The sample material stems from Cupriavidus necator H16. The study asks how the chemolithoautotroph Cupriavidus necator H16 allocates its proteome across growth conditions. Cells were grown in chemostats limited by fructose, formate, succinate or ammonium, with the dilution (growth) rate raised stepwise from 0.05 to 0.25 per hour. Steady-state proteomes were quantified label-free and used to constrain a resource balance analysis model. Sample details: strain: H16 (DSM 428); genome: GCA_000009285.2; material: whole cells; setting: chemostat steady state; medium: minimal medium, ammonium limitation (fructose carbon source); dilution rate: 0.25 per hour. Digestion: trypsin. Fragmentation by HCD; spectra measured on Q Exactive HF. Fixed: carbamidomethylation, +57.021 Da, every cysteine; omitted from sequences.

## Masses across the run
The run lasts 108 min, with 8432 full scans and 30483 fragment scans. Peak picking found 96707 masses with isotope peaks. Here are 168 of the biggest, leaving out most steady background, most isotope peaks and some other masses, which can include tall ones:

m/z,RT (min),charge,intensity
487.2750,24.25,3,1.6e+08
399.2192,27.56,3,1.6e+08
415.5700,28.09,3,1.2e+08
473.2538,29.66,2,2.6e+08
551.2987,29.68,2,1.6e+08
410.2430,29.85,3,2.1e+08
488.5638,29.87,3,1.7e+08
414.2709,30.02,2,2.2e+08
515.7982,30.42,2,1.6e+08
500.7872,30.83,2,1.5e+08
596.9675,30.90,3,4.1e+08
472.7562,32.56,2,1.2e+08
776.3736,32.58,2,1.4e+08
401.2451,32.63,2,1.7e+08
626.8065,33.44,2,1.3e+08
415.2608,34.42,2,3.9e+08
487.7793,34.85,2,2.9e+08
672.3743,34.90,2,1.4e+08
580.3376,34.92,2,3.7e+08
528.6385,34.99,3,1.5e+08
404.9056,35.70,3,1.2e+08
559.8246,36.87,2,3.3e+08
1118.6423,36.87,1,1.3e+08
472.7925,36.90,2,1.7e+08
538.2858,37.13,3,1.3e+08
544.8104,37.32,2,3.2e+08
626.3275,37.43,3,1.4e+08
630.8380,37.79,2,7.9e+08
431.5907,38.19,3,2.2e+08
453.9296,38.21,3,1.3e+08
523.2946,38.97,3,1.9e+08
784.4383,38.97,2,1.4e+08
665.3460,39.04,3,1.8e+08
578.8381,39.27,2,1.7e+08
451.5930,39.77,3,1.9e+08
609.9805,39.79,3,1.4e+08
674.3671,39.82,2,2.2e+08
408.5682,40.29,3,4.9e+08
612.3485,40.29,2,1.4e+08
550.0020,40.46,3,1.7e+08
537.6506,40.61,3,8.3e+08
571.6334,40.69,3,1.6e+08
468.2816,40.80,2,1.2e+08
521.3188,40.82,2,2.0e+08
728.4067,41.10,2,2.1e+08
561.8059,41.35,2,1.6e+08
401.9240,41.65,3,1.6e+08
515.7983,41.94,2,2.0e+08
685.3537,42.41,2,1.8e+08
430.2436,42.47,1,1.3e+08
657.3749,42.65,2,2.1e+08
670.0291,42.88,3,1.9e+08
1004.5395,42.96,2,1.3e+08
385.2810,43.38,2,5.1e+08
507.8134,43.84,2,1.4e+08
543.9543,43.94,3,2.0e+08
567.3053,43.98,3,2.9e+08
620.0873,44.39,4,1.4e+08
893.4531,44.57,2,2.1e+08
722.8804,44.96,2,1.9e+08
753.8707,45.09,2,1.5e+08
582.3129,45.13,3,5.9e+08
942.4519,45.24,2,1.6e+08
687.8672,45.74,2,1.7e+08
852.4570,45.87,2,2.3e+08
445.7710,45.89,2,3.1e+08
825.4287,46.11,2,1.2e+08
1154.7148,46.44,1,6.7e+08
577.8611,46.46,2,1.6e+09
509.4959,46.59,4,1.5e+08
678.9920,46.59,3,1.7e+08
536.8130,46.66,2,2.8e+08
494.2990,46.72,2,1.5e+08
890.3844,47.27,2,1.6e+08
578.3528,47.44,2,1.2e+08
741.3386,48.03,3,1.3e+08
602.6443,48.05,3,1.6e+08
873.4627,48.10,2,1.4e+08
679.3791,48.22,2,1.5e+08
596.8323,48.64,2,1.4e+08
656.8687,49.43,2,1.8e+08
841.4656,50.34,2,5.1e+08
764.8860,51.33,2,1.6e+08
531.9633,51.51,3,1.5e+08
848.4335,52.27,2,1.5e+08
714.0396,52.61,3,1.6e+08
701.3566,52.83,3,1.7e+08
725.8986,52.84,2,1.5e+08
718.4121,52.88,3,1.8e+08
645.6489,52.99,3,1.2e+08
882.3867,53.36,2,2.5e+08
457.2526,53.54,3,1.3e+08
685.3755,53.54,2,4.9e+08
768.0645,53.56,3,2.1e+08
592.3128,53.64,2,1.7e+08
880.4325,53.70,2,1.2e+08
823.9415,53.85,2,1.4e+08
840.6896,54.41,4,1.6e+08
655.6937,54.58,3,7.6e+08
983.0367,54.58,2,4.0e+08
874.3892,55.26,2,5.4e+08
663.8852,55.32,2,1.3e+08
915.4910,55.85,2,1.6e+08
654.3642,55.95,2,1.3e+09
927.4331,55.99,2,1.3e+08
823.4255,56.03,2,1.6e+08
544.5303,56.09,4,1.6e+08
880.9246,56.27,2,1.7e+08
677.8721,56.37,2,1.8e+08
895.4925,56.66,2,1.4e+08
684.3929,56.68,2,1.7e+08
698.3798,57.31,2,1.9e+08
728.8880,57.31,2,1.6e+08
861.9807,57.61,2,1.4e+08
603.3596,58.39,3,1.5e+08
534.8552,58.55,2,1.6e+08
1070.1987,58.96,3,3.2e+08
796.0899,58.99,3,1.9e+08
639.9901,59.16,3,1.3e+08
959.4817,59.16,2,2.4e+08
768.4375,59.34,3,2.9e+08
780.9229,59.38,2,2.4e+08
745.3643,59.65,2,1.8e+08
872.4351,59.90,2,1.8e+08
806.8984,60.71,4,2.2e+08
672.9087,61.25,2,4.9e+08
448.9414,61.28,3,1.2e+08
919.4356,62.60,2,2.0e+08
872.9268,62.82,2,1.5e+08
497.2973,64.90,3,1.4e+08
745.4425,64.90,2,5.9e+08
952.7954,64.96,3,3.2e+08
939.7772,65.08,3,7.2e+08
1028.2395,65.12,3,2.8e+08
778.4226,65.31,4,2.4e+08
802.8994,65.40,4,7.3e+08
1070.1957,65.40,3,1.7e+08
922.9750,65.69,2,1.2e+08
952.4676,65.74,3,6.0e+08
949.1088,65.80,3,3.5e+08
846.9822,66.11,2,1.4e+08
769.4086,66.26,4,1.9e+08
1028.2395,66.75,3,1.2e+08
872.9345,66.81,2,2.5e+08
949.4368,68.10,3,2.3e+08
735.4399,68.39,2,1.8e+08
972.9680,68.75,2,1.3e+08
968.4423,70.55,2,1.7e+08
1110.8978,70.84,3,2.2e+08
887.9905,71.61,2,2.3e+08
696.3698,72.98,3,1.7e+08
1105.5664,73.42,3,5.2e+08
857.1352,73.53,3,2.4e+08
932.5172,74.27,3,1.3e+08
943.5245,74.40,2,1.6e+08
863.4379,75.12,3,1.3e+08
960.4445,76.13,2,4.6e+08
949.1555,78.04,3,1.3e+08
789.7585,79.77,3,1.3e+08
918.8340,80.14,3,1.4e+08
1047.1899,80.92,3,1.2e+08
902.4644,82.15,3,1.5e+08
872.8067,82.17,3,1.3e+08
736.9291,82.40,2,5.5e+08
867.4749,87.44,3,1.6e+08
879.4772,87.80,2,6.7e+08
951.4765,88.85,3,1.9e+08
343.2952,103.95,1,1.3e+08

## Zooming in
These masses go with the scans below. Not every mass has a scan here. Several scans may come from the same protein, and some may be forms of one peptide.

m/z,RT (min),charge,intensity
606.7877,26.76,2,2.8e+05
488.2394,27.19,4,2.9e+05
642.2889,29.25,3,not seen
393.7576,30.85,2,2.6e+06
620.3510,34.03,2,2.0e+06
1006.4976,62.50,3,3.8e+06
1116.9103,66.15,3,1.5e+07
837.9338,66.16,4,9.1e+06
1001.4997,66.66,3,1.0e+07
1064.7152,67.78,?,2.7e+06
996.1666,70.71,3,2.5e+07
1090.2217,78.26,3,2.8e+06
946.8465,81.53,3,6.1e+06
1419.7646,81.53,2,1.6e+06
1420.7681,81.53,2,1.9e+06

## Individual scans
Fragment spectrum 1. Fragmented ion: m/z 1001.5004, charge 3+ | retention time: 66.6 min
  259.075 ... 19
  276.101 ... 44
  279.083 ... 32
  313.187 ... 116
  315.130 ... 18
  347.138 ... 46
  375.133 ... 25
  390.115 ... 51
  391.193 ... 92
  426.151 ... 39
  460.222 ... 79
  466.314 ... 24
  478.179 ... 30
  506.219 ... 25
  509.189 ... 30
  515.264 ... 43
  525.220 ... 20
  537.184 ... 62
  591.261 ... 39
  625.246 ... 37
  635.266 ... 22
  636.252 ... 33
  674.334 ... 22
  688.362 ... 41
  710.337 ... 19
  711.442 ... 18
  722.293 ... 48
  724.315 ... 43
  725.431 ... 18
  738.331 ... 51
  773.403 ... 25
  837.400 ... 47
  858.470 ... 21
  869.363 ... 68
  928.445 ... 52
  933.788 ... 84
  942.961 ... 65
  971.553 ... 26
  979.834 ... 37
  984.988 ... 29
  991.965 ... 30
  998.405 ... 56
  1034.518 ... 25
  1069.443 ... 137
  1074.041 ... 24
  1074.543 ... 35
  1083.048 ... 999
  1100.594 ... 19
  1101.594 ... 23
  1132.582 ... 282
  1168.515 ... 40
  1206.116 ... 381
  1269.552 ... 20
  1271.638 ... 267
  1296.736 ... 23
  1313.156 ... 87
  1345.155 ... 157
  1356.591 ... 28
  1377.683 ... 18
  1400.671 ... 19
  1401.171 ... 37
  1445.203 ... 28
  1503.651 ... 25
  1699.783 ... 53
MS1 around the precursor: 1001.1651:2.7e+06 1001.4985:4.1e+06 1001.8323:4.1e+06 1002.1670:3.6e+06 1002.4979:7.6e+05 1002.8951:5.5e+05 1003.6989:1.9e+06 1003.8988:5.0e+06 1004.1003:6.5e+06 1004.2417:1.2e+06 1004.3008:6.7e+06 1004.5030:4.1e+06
Best hit: IAQM(ox)MFVPVLRPVFSTVAEFSEDSER picked at isotope +1 (near certain, 99%)
Source protein: dUTP diphosphatase (dut, Q0K797)
Interpreted peaks: [(391.193, "y3"), (506.219, "y4"), (635.266, "y5"), (722.293, "y6"), (869.363, "y7"), (998.405, "y8"), (1069.443, "y9"), (1168.515, "y10"), (1269.552, "y11"), (1356.591, "y12"), (1503.651, "y13"), (1699.783, "y15"), (928.445, "y16++"), (984.988, "y17++"), (1034.518, "y18++"), (1083.048, "y19++"), (1132.582, "y20++"), (1206.116, "y21++"), (1271.638, "y22++"), (1345.155, "y23++"), (313.187, "b3"), (460.222, "b4"), (591.261, "b5"), (738.331, "b6"), (837.400, "b7"), (1074.041, "y19-H2O++"), (1074.543, "y19-NH3++"), (1313.156, "y23-CH4SO++"), (1400.671, "y24-NH3++"), (674.334, "b6-CH4SO"), (773.403, "b7-CH4SO"), (710.337, "a6"), (979.834, "precursor-CH4SO+++"), (276.101, "int QM(ox)"), (279.083, "int M(ox)M"), (347.138, "int AQM(ox)"), (426.151, "int M(ox)MF"), (466.314, "int PVLR"), (478.179, "int AQM(ox)M"), (525.220, "int M(ox)MFV"), (1401.171, "y24-NH3++ iso1")]

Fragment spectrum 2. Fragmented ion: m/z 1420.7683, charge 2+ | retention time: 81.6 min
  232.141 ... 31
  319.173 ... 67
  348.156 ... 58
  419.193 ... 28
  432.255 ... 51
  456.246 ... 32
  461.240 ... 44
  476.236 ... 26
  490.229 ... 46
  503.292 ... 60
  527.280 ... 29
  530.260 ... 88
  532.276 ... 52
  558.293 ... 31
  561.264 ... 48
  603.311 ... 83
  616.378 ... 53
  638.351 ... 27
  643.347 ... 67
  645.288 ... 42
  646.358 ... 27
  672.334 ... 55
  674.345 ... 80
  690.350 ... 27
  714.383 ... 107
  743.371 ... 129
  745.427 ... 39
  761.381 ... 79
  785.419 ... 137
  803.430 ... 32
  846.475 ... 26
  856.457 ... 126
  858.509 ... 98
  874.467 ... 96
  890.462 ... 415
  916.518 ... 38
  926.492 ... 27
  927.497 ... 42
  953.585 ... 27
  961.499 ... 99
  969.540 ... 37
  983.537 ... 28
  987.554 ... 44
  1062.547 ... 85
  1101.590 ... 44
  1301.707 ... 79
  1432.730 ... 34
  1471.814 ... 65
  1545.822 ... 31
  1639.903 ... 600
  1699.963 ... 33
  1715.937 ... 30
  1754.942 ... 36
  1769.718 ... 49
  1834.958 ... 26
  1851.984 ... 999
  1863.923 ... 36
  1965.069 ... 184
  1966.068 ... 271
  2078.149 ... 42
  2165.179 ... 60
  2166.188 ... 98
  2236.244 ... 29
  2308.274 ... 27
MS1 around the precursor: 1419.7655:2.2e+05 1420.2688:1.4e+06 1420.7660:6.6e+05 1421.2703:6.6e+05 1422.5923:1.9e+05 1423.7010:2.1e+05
Best hit: FAEIAAASLLPDPAGITVQDLELALSGR picked at isotope +2 (near certain, 99%)
Source protein: Alpha/beta hydrolase (H16_A3634, Q0K5N0)
Interpreted peaks: [(232.141, "y2"), (319.173, "y3"), (432.255, "y4"), (503.292, "y5"), (616.378, "y6"), (745.427, "y7"), (858.509, "y8"), (1101.590, "y10"), (1301.707, "y12"), (1471.814, "y14"), (1639.903, "y16"), (1754.942, "y17"), (1851.984, "y18"), (926.492, "y18++"), (1965.069, "y19"), (2078.149, "y20"), (2165.179, "y21"), (348.156, "b3"), (461.240, "b4"), (532.276, "b5"), (603.311, "b6"), (674.345, "b7"), (761.381, "b8"), (874.467, "b9"), (987.554, "b10"), (1834.958, "y18-NH3"), (743.371, "b8-H2O"), (856.457, "b9-H2O"), (969.540, "b10-H2O"), (646.358, "a7"), (846.475, "a9"), (456.246, "int VQDL"), (1966.068, "y19 iso1"), (2166.188, "y21 iso1")]

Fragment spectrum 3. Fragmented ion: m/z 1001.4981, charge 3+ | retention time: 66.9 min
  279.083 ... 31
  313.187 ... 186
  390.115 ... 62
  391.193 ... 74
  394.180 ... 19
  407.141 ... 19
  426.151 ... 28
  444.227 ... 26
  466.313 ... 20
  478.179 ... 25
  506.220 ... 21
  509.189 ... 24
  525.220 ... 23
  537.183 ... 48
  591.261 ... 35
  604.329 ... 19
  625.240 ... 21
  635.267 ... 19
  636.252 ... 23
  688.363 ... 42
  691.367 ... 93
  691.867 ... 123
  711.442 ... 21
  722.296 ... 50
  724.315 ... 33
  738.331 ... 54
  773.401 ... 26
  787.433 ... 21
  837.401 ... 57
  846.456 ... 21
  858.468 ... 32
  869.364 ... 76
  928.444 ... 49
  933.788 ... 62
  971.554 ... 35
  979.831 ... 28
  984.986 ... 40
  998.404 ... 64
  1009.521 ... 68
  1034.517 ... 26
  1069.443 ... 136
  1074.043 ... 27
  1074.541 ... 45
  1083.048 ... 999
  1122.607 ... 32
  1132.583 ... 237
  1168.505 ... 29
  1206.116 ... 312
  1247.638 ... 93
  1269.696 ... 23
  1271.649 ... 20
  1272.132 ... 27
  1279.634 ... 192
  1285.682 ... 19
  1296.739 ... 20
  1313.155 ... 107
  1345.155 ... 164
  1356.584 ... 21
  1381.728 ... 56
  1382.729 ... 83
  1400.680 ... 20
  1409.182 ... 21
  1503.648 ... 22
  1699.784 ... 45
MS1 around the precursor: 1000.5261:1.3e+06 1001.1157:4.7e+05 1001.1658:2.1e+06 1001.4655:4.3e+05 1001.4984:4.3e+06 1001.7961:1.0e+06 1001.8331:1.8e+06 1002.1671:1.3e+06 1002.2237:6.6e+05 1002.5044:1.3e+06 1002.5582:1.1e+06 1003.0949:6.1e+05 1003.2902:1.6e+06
Best hit: IAQMM(ox)FVPVLRPVFSTVAEFSEDSER picked at isotope +1 (near certain, 98%)
Source protein: dUTP diphosphatase (dut, Q0K797)
Interpreted peaks: [(391.193, "y3"), (506.220, "y4"), (635.267, "y5"), (722.296, "y6"), (869.364, "y7"), (998.404, "y8"), (1069.443, "y9"), (1168.505, "y10"), (1356.584, "y12"), (1503.648, "y13"), (1699.784, "y15"), (928.444, "y16++"), (984.986, "y17++"), (1034.517, "y18++"), (1083.048, "y19++"), (1132.583, "y20++"), (1206.116, "y21++"), (1279.634, "y22++"), (1345.155, "y23++"), (1409.182, "y24++"), (313.187, "b3"), (444.227, "b4"), (591.261, "b5"), (738.331, "b6"), (837.401, "b7"), (1074.043, "y19-H2O++"), (1074.541, "y19-NH3++"), (1247.638, "y22-CH4SO++"), (1313.155, "y23-CH4SO++"), (1400.680, "y24-NH3++"), (773.401, "b7-CH4SO"), (1285.682, "b11-NH3"), (1382.729, "b12-NH3"), (691.867, "b12-NH3++"), (979.831, "precursor-CH4SO+++"), (279.083, "int MM(ox)"), (394.180, "int M(ox)FV"), (407.141, "int QMM(ox)"), (426.151, "int MM(ox)F"), (466.313, "int PVLR"), (478.179, "int AQMM(ox)"), (525.220, "int MM(ox)FV")]

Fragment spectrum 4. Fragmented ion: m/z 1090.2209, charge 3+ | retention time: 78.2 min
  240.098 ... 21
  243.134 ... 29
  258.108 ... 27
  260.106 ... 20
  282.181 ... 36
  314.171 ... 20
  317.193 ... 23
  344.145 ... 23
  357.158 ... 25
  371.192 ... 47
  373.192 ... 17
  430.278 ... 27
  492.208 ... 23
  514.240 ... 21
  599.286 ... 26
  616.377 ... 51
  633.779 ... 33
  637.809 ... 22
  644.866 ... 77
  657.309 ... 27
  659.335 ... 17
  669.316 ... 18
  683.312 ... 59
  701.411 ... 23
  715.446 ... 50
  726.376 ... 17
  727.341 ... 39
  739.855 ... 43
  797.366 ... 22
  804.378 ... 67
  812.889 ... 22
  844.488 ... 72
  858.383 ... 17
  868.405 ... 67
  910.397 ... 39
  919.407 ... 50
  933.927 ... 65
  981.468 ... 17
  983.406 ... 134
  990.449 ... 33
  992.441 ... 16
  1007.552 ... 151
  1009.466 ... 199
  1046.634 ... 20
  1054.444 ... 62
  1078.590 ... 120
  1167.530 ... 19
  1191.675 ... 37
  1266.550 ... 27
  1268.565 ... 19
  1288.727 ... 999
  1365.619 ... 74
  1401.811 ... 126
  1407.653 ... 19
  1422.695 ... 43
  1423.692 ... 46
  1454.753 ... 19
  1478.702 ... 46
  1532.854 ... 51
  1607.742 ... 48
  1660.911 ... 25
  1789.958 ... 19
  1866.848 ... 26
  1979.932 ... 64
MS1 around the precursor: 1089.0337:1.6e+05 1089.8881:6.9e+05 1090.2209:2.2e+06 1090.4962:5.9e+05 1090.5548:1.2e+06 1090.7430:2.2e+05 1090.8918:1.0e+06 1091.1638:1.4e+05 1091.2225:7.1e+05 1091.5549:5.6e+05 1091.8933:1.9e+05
Best hit: AAWNAMQHVPCVLEQMLPLAYEVSVLAAR picked at isotope +1 (near certain, 99%)
Source protein: N5-carboxyaminoimidazole ribonucleotide synthase (purK, Q0KE51)
Interpreted peaks: [(317.193, "y3"), (430.278, "y4"), (616.377, "y6"), (715.446, "y7"), (844.488, "y8"), (1007.552, "y9"), (1078.590, "y10"), (1191.675, "y11"), (1288.727, "y12"), (644.866, "y12++"), (1401.811, "y13"), (701.411, "y13++"), (1532.854, "y14"), (1660.911, "y15"), (1789.958, "y16"), (514.240, "b5"), (910.397, "b8"), (1009.466, "b9"), (1266.550, "b11"), (633.779, "b11++"), (1365.619, "b12"), (683.312, "b12++"), (1478.702, "b13"), (739.855, "b13++"), (1607.742, "b14"), (804.378, "b14++"), (868.405, "b15++"), (1866.848, "b16"), (933.927, "b16++"), (1979.932, "b17"), (992.441, "b9-NH3"), (981.468, "b17-H2O++"), (240.098, "int EQ-H2O"), (243.134, "int LE"), (258.108, "int EQ"), (260.106, "int MQ"), (282.181, "int PLA"), (357.158, "int VPC"), (371.192, "int LEQ"), (373.192, "int CVL"), (599.286, "int PCVLE"), (727.341, "int PCVLEQ")]

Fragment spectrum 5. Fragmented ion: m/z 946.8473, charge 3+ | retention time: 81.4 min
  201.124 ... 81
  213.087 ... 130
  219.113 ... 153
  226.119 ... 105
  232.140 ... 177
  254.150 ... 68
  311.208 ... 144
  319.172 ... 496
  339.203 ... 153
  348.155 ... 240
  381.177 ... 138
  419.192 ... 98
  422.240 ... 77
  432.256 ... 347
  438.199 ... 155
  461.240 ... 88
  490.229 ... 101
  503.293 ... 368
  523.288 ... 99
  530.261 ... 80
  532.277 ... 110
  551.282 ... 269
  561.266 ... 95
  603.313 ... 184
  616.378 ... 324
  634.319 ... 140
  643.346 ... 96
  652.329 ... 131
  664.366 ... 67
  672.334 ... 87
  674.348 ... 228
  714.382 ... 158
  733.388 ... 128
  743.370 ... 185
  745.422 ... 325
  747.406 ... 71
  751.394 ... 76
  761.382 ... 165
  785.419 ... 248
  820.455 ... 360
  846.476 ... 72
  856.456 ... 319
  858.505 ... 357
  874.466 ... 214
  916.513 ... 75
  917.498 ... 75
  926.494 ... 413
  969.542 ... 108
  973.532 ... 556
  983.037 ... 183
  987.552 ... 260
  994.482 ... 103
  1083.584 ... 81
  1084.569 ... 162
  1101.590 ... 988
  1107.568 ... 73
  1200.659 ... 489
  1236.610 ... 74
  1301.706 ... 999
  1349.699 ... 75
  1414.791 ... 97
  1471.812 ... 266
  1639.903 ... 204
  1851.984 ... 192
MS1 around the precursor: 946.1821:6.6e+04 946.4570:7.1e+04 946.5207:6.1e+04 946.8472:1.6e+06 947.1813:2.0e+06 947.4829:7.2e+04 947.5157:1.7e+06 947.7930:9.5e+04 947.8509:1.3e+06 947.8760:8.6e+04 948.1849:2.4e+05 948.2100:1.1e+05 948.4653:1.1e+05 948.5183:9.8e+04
Best hit: FAEIAAASLLPDPAGITVQDLELALSGR (near certain, 99%)
Source protein: Alpha/beta hydrolase (H16_A3634, Q0K5N0)
Interpreted peaks: [(232.140, "y2"), (319.172, "y3"), (432.256, "y4"), (503.293, "y5"), (616.378, "y6"), (745.422, "y7"), (858.505, "y8"), (973.532, "y9"), (1101.590, "y10"), (1200.659, "y11"), (1301.706, "y12"), (1414.791, "y13"), (1471.812, "y14"), (1639.903, "y16"), (820.455, "y16++"), (1851.984, "y18"), (926.494, "y18++"), (983.037, "y19++"), (219.113, "b2"), (348.155, "b3"), (461.240, "b4"), (532.277, "b5"), (603.313, "b6"), (674.348, "b7"), (761.382, "b8"), (874.466, "b9"), (987.552, "b10"), (1083.584, "y10-H2O"), (1084.569, "y10-NH3"), (917.498, "y18-H2O++"), (743.370, "b8-H2O"), (856.456, "b9-H2O"), (969.542, "b10-H2O"), (1349.699, "b14-H2O"), (733.388, "a8"), (846.476, "a9"), (201.124, "int SL"), (213.087, "int PD"), (226.119, "int PAG"), (339.203, "int PAGI"), (381.177, "int PDPA"), (438.199, "int PDPAG"), (551.282, "int PDPAGI")]

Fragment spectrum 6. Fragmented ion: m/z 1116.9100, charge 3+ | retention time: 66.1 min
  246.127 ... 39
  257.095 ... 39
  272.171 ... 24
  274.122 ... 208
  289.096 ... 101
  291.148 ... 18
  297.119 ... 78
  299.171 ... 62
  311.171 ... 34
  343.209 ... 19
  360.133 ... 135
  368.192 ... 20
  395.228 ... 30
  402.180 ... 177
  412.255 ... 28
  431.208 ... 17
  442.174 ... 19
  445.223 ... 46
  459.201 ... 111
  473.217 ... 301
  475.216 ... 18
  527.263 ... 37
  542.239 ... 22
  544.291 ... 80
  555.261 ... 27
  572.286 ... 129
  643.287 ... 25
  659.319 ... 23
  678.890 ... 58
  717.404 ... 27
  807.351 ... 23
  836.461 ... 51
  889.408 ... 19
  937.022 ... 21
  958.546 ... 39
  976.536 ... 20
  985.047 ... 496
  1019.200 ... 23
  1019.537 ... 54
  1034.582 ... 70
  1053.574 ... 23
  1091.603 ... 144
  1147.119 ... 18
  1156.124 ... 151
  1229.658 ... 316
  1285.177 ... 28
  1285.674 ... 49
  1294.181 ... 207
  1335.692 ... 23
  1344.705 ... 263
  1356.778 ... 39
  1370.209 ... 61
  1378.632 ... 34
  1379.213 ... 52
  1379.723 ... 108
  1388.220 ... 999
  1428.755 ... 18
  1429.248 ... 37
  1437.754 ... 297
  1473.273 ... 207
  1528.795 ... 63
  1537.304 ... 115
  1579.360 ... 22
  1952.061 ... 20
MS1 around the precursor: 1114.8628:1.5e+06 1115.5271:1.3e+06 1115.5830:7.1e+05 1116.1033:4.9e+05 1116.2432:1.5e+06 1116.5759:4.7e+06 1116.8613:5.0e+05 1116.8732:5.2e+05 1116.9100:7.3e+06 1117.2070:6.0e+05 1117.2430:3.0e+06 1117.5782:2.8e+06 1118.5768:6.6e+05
Best hit: LCQAVSTEFENVPSLSLDRLEQLGAFVAPR picked at isotope +2 (near certain, 99%)
Source protein: N5-carboxyaminoimidazole ribonucleotide synthase (purK, Q0KE51)
Interpreted peaks: [(272.171, "y2"), (343.209, "y3"), (717.404, "y7"), (958.546, "y9"), (1356.778, "y12"), (678.890, "y12++"), (836.461, "y15++"), (985.047, "y18++"), (1034.582, "y19++"), (1091.603, "y20++"), (1156.124, "y21++"), (1229.658, "y22++"), (1294.181, "y23++"), (1344.705, "y24++"), (1388.220, "y25++"), (1437.754, "y26++"), (1473.273, "y27++"), (1537.304, "y28++"), (274.122, "b2"), (402.180, "b3"), (473.217, "b4"), (572.286, "b5"), (659.319, "b6"), (889.408, "b8"), (1378.632, "b12"), (1952.061, "y18-NH3"), (976.536, "y18-NH3++"), (1147.119, "y21-H2O++"), (1285.177, "y23-H2O++"), (1285.674, "y23-NH3++"), (1335.692, "y24-H2O++"), (1379.213, "y25-H2O++"), (1428.755, "y26-H2O++"), (1429.248, "y26-NH3++"), (1528.795, "y28-NH3++"), (555.261, "b5-NH3"), (246.127, "a2"), (445.223, "a4"), (544.291, "a5"), (289.096, "int CQ"), (299.171, "int QAV"), (311.171, "int NVP"), (360.133, "int CQA"), (459.201, "int CQAV"), (1379.723, "y25-H2O++ iso1")]

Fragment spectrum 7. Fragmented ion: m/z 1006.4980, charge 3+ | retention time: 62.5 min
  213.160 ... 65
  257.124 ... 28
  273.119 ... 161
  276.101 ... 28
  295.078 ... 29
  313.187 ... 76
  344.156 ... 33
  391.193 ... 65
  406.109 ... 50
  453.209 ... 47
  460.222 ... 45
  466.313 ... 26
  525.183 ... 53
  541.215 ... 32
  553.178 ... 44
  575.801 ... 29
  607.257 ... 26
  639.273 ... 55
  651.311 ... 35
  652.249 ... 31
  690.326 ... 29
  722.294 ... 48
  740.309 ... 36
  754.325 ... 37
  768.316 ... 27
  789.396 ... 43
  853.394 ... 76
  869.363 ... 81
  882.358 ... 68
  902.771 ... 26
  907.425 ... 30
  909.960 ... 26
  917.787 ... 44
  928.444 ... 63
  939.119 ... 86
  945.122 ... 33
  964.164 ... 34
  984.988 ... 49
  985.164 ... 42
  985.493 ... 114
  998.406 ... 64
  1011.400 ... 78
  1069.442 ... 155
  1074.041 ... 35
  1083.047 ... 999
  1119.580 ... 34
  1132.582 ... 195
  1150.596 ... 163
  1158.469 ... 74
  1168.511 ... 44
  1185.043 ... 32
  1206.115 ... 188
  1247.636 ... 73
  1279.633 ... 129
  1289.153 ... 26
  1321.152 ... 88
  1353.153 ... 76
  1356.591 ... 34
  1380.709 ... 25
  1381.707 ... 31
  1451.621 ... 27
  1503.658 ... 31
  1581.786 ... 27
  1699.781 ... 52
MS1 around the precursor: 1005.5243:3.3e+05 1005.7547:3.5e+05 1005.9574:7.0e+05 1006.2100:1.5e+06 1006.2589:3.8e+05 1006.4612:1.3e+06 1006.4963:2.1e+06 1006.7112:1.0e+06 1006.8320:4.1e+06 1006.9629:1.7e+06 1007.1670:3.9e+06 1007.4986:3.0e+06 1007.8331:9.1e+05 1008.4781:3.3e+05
Best hit: IAQM(ox)M(ox)FVPVLRPVFSTVAEFSEDSER (near certain, 99%)
Source protein: dUTP diphosphatase (dut, Q0K797)
Interpreted peaks: [(391.193, "y3"), (722.294, "y6"), (869.363, "y7"), (998.406, "y8"), (1069.442, "y9"), (1168.511, "y10"), (1356.591, "y12"), (1503.658, "y13"), (1699.781, "y15"), (928.444, "y16++"), (984.988, "y17++"), (1083.047, "y19++"), (1132.582, "y20++"), (1206.115, "y21++"), (1279.633, "y22++"), (1353.153, "y23++"), (945.122, "y24+++"), (313.187, "b3"), (460.222, "b4"), (607.257, "b5"), (754.325, "b6"), (853.394, "b7"), (1074.041, "y19-H2O++"), (1321.152, "y23-CH4SO++"), (690.326, "b6-CH4SO"), (789.396, "b7-CH4SO"), (1247.636, "b22-H2O++"), (985.164, "precursor-CH4SO+++"), (213.160, "int VL"), (276.101, "int QM(ox)"), (295.078, "int M(ox)M(ox)"), (466.313, "int PVLR"), (541.215, "int M(ox)M(ox)FV"), (985.493, "precursor-CH4SO+++ iso1")]

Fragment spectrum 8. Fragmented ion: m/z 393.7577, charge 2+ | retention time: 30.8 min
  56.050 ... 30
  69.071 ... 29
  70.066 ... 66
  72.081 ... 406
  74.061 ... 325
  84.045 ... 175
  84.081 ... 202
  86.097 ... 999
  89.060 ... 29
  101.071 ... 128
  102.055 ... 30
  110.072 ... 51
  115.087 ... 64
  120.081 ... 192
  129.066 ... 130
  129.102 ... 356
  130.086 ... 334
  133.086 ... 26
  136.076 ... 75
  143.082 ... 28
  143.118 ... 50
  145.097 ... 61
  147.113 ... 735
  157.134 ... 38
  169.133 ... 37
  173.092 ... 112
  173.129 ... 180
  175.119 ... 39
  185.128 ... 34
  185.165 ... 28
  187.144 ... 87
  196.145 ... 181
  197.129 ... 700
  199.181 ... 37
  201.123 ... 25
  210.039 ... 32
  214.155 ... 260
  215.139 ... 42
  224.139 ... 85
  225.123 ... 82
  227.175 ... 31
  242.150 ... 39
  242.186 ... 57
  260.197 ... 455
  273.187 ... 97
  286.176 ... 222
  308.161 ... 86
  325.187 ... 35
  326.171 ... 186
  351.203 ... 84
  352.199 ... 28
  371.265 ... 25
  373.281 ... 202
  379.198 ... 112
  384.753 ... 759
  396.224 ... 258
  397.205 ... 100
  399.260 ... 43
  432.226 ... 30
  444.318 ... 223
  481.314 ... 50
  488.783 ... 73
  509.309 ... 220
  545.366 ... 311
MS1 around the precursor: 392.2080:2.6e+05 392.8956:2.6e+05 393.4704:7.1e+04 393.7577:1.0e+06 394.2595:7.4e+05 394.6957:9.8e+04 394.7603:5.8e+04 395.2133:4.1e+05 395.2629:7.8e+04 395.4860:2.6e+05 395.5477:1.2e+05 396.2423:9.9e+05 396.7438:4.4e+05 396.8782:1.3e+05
Best hit: QITAIIK (very likely, 90%)
Source protein: Nitrogen regulatory protein PII (glnK, Q0KDM3)
Interpreted peaks: [(147.113, "y1"), (260.197, "y2"), (373.281, "y3"), (444.318, "y4"), (545.366, "y5"), (273.187, "y5++"), (242.150, "b2"), (129.102, "y1-H2O"), (130.086, "y1-NH3"), (242.186, "y2-H2O"), (224.139, "b2-H2O"), (225.123, "b2-NH3"), (325.187, "b3-H2O"), (326.171, "b3-NH3"), (396.224, "b4-H2O"), (397.205, "b4-NH3"), (509.309, "b5-H2O"), (101.071, "a1"), (214.155, "a2"), (384.753, "precursor-H2O++"), (145.097, "int TA-CO"), (157.134, "int AI-CO"), (173.092, "int TA"), (185.128, "int AI"), (187.144, "int IT-CO"), (197.129, "int IT-H2O"), (199.181, "int II-CO"), (215.139, "int IT"), (227.175, "int II"), (286.176, "int ITA"), (399.260, "int ITAI"), (74.061, "immonium T"), (84.045, "immonium Q-NH3"), (84.081, "immonium K-NH3"), (86.097, "immonium L/I")]

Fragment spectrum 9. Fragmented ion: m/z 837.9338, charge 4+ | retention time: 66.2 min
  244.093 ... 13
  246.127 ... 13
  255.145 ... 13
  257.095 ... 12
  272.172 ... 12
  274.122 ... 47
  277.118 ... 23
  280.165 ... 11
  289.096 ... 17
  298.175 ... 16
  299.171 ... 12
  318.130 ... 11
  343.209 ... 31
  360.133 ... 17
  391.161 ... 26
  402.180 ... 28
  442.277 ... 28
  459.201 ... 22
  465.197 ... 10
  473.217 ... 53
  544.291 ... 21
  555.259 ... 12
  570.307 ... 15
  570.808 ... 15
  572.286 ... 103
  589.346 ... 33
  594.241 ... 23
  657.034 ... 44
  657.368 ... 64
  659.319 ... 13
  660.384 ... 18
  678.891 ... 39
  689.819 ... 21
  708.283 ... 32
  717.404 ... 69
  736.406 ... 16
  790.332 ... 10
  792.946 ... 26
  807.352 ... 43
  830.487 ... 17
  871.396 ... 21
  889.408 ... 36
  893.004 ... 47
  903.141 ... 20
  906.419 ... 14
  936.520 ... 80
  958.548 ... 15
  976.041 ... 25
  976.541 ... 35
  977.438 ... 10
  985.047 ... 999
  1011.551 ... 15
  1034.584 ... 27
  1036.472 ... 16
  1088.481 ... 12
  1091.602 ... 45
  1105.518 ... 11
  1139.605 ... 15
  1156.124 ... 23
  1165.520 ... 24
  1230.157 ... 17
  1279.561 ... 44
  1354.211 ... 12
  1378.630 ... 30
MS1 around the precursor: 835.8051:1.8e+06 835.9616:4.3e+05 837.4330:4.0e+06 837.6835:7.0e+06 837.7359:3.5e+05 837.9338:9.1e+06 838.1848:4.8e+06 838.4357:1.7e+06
Best hit: LCQAVSTEFENVPSLSLDRLEQLGAFVAPR picked at isotope +2 (near certain, 99%)
Source protein: N5-carboxyaminoimidazole ribonucleotide synthase (purK, Q0KE51)
Interpreted peaks: [(272.172, "y2"), (343.209, "y3"), (442.277, "y4"), (589.346, "y5"), (660.384, "y6"), (717.404, "y7"), (830.487, "y8"), (958.548, "y9"), (678.891, "y12++"), (736.406, "y13++"), (792.946, "y14++"), (893.004, "y16++"), (936.520, "y17++"), (985.047, "y18++"), (657.034, "y18+++"), (1034.584, "y19++"), (1091.602, "y20++"), (1156.124, "y21++"), (274.122, "b2"), (402.180, "b3"), (473.217, "b4"), (572.286, "b5"), (659.319, "b6"), (889.408, "b8"), (1036.472, "b9"), (1165.520, "b10"), (1279.561, "b11"), (1378.630, "b12"), (255.145, "y2-NH3"), (976.041, "y18-H2O++"), (976.541, "y18-NH3++"), (555.259, "b5-NH3"), (871.396, "b8-H2O"), (246.127, "a2"), (544.291, "a5"), (244.093, "int EN"), (277.118, "int EF"), (280.165, "int PSL-H2O"), (289.096, "int CQ"), (298.175, "int PSL"), (299.171, "int QAV"), (318.130, "int STE"), (360.133, "int CQA"), (391.161, "int FEN"), (459.201, "int CQAV"), (465.197, "int STEF"), (657.368, "y18+++ iso1")]

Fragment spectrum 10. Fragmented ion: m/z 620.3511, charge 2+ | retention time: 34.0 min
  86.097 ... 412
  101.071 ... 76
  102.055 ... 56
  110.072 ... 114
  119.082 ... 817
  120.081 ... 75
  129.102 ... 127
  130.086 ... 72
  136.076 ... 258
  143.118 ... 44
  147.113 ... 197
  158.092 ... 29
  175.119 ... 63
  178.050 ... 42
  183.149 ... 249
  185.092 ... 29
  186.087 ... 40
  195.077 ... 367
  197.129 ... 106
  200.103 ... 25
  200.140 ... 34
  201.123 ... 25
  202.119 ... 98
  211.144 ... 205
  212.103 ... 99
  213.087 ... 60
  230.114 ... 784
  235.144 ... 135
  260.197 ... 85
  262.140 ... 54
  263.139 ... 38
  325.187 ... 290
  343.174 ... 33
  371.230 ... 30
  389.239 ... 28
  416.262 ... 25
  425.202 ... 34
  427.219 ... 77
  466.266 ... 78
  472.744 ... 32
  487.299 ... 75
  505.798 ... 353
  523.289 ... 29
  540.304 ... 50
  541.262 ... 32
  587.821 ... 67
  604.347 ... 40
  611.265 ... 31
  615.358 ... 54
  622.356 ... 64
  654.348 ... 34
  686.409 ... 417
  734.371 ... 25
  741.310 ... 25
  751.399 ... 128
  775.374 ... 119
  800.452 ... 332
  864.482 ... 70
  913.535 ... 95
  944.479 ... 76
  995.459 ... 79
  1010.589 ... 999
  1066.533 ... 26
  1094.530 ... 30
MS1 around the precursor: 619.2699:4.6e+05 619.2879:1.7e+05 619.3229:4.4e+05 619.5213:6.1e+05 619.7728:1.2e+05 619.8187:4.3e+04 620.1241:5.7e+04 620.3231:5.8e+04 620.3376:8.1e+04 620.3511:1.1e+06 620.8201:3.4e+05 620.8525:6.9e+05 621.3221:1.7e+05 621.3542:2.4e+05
Best hit: TQPLNPTVEIK (near certain, 99%)
Source protein: dUTP diphosphatase (dut, Q0K797)
Interpreted peaks: [(147.113, "y1"), (260.197, "y2"), (389.239, "y3"), (686.409, "y6"), (800.452, "y7"), (913.535, "y8"), (1010.589, "y9"), (505.798, "y9++"), (230.114, "b2"), (129.102, "y1-H2O"), (130.086, "y1-NH3"), (371.230, "y3-H2O"), (212.103, "b2-H2O"), (213.087, "b2-NH3"), (202.119, "a2"), (183.149, "int PL-CO"), (201.123, "int TV"), (211.144, "int PL"), (325.187, "int PLN"), (427.219, "int PTVE"), (523.289, "int PLNPT"), (540.304, "int PTVEI"), (622.356, "int PLNPTV"), (86.097, "immonium L/I"), (101.071, "immonium Q"), (102.055, "immonium E")]

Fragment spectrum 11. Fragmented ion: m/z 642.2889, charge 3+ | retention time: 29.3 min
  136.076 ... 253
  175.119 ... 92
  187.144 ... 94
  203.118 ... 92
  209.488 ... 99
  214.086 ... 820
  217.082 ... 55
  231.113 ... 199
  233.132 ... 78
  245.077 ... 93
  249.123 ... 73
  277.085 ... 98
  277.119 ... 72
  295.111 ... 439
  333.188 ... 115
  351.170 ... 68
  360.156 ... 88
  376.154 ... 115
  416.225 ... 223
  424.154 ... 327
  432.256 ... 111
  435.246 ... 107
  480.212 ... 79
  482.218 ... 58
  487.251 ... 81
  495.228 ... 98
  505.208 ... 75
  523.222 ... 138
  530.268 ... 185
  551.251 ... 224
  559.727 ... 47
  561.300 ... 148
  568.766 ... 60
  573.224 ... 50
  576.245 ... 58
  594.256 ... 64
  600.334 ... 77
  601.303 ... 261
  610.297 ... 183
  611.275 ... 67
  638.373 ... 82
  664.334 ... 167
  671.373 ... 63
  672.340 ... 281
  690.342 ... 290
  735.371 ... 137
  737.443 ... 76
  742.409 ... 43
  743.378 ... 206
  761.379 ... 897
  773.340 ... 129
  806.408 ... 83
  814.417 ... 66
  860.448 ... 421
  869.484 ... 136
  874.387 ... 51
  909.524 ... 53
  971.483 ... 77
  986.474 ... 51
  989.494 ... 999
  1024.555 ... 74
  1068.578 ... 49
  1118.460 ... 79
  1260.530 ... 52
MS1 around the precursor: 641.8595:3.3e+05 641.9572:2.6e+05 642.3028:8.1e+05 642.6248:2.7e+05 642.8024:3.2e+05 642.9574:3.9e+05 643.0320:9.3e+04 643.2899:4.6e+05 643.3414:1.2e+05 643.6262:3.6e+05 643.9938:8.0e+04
Best hit: HICAQYTDEAALAEM(ox)GK picked at isotope +1 (very likely, 90%)
Source protein: N5-carboxyaminoimidazole ribonucleotide synthase (purK, Q0KE51)
Interpreted peaks: [(351.170, "y3"), (480.212, "y4"), (551.251, "y5"), (664.334, "y6"), (735.371, "y7"), (806.408, "y8"), (482.218, "b4"), (773.340, "b6"), (874.387, "b7"), (1118.460, "b9"), (559.727, "b9++"), (1260.530, "b11"), (487.251, "y5-CH4SO"), (600.334, "y6-CH4SO"), (671.373, "y7-CH4SO"), (742.409, "y8-CH4SO"), (986.474, "y10-CH4SO"), (136.076, "immonium Y")]

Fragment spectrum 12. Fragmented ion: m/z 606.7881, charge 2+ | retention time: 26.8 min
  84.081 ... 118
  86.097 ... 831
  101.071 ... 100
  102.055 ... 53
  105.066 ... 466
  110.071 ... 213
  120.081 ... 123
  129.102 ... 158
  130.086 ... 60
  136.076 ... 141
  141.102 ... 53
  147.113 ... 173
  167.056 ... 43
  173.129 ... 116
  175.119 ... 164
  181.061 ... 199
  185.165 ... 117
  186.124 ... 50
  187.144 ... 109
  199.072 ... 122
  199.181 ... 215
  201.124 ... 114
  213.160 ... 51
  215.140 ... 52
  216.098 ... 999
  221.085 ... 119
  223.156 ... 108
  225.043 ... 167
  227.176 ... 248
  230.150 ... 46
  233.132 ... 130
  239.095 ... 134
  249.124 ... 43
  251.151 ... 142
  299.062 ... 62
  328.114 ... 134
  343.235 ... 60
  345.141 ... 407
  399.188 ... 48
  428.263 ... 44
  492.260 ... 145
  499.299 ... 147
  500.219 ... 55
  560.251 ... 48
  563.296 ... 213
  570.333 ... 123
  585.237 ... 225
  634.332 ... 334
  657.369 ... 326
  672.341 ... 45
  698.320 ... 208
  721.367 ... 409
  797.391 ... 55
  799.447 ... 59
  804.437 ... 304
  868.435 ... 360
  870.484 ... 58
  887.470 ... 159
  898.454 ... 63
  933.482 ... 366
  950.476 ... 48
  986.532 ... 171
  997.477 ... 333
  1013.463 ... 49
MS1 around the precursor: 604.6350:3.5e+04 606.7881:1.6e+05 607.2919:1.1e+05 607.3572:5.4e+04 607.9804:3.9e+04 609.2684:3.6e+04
Best hit: SQEFSAAAVM(ox)R (near certain, 99%)
Source protein: Multifunctional CCA protein (cca, Q0KF16)
Interpreted peaks: [(175.119, "y1"), (492.260, "y4"), (563.296, "y5"), (634.332, "y6"), (721.367, "y7"), (868.435, "y8"), (997.477, "y9"), (216.098, "b2"), (345.141, "b3"), (428.263, "y4-CH4SO"), (499.299, "y5-CH4SO"), (570.333, "y6-CH4SO"), (657.369, "y7-CH4SO"), (804.437, "y8-CH4SO"), (933.482, "y9-CH4SO"), (199.072, "b2-NH3"), (328.114, "b3-NH3"), (101.071, "immonium Q"), (102.055, "immonium E"), (120.081, "immonium F")]

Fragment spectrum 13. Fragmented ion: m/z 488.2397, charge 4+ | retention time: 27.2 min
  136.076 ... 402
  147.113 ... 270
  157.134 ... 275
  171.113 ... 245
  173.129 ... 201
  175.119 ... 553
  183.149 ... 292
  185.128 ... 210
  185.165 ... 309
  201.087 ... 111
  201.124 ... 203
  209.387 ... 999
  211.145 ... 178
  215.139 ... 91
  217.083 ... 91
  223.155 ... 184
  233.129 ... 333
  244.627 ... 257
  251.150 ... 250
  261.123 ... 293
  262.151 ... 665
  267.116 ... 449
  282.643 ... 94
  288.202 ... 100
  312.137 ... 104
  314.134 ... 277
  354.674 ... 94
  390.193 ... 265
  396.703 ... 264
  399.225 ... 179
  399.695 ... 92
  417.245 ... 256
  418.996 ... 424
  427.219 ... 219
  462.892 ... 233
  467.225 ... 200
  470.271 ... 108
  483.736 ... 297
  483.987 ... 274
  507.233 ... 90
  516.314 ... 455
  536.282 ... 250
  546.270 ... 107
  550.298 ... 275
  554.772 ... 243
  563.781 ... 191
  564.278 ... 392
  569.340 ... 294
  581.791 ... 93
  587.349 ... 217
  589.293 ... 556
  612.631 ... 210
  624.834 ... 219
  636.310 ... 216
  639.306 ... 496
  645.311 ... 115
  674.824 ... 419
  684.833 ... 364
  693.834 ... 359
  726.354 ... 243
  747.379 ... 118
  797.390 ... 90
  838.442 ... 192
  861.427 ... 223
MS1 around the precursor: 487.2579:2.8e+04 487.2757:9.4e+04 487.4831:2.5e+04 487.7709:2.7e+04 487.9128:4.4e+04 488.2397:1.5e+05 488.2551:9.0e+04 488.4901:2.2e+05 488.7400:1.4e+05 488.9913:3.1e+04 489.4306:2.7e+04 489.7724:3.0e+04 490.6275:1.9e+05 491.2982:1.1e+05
Best hit: PTDIHPYLSEAHTPESR (near certain, 99%)
Source protein: N5-carboxyaminoimidazole ribonucleotide synthase (purK, Q0KE51)
Interpreted peaks: [(175.119, "y1"), (262.151, "y2"), (244.627, "y4++"), (589.293, "y5"), (726.354, "y6"), (797.390, "y7"), (507.233, "y9++"), (563.781, "y10++"), (645.311, "y11++"), (693.834, "y12++"), (462.892, "y12+++"), (546.270, "y14+++"), (314.134, "b3"), (427.219, "b4"), (564.278, "b5"), (282.643, "b5++"), (354.674, "y6-H2O++"), (390.193, "y7-H2O++"), (554.772, "y10-H2O++"), (636.310, "y11-H2O++"), (684.833, "y12-H2O++"), (171.113, "a2"), (399.225, "a4"), (536.282, "a5"), (483.736, "precursor-H2O++++"), (483.987, "precursor-NH3++++"), (173.129, "int LS-CO"), (201.087, "int EA"), (201.124, "int LS"), (217.083, "int TD"), (223.155, "int IH-CO"), (233.129, "int PY-CO"), (251.150, "int IH"), (261.123, "int PY"), (467.225, "int TDIH"), (136.076, "immonium Y")]

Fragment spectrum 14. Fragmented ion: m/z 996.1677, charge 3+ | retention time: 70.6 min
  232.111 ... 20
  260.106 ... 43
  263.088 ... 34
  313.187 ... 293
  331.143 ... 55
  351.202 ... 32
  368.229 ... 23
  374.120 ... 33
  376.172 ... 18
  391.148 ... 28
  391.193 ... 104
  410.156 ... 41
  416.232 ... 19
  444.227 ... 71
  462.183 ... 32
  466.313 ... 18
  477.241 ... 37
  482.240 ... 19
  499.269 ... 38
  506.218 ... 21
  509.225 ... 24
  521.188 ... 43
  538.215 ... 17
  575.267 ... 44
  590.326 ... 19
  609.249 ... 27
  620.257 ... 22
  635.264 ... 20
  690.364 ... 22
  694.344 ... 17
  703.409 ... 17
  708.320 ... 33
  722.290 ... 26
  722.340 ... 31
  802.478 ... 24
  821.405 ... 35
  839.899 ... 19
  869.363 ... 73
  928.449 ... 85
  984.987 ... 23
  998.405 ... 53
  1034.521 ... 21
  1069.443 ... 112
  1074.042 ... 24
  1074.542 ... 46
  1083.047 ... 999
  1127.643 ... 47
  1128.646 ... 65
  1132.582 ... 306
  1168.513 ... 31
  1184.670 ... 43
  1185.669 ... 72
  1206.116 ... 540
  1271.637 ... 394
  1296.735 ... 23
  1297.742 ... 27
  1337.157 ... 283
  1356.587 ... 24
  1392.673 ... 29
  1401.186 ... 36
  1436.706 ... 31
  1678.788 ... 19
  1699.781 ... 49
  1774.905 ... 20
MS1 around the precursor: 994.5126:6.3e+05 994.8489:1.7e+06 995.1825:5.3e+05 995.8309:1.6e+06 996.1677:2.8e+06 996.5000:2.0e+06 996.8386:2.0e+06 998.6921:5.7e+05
Best hit: IAQMMFVPVLRPVFSTVAEFSEDSER picked at isotope +1 (near certain, 99%)
Source protein: dUTP diphosphatase (dut, Q0K797)
Interpreted peaks: [(391.193, "y3"), (506.218, "y4"), (635.264, "y5"), (722.290, "y6"), (869.363, "y7"), (998.405, "y8"), (1069.443, "y9"), (1168.513, "y10"), (1356.587, "y12"), (1699.781, "y15"), (928.449, "y16++"), (984.987, "y17++"), (1034.521, "y18++"), (1083.047, "y19++"), (1206.116, "y21++"), (1271.637, "y22++"), (1337.157, "y23++"), (1401.186, "y24++"), (1436.706, "y25++"), (313.187, "b3"), (444.227, "b4"), (575.267, "b5"), (722.340, "b6"), (821.405, "b7"), (1074.042, "y19-H2O++"), (1074.542, "y19-NH3++"), (1392.673, "y24-NH3++"), (416.232, "a4"), (694.344, "a6"), (232.111, "int QM-CO"), (260.106, "int QM"), (263.088, "int MM"), (331.143, "int AQM"), (391.148, "int QMM"), (410.156, "int MMF"), (462.183, "int AQMM"), (466.313, "int PVLR"), (509.225, "int MMFV"), (538.215, "int QMMF")]

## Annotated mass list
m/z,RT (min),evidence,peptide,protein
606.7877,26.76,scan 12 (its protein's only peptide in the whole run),SQEFSAAAVM(ox)R,cca (rests on one peptide)
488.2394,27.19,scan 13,PTDIHPYLSEAHTPESR,purK
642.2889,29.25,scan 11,HICAQYTDEAALAEM(ox)GK picked at isotope +1,purK
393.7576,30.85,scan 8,QITAIIK,glnK
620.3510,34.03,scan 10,TQPLNPTVEIK,dut
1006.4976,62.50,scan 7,IAQM(ox)M(ox)FVPVLRPVFSTVAEFSEDSER,dut
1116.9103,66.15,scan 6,LCQAVSTEFENVPSLSLDRLEQLGAFVAPR picked at isotope +2,purK
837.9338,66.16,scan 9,LCQAVSTEFENVPSLSLDRLEQLGAFVAPR picked at isotope +2,purK
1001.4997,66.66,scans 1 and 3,IAQM(ox)MFVPVLRPVFSTVAEFSEDSER picked at isotope +1,dut
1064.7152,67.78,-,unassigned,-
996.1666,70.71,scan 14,IAQMMFVPVLRPVFSTVAEFSEDSER picked at isotope +1,dut
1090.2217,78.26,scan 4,AAWNAMQHVPCVLEQMLPLAYEVSVLAAR picked at isotope +1,purK
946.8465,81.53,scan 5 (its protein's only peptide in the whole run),FAEIAAASLLPDPAGITVQDLELALSGR,Alpha/beta hydrolase (Q0K5N0) (rests on one peptide)
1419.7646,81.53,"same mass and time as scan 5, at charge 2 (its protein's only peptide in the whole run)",FAEIAAASLLPDPAGITVQDLELALSGR,Alpha/beta hydrolase (Q0K5N0) (rests on one peptide)
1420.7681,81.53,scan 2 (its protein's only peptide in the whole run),FAEIAAASLLPDPAGITVQDLELALSGR picked at isotope +2,Alpha/beta hydrolase (Q0K5N0) (rests on one peptide)

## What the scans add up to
- Scans 1, 3, 7, 10 and 14: 2 peptides of dUTP diphosphatase (dut, Q0K797). These scans cover residues 2-12 and 124-149 of its 166 residues.
- Scans 4, 6, 9, 11 and 13: 4 peptides of N5-carboxyaminoimidazole ribonucleotide synthase (purK, Q0KE51). These scans cover residues 2-18, 77-123 and 198-226 of its 414 residues.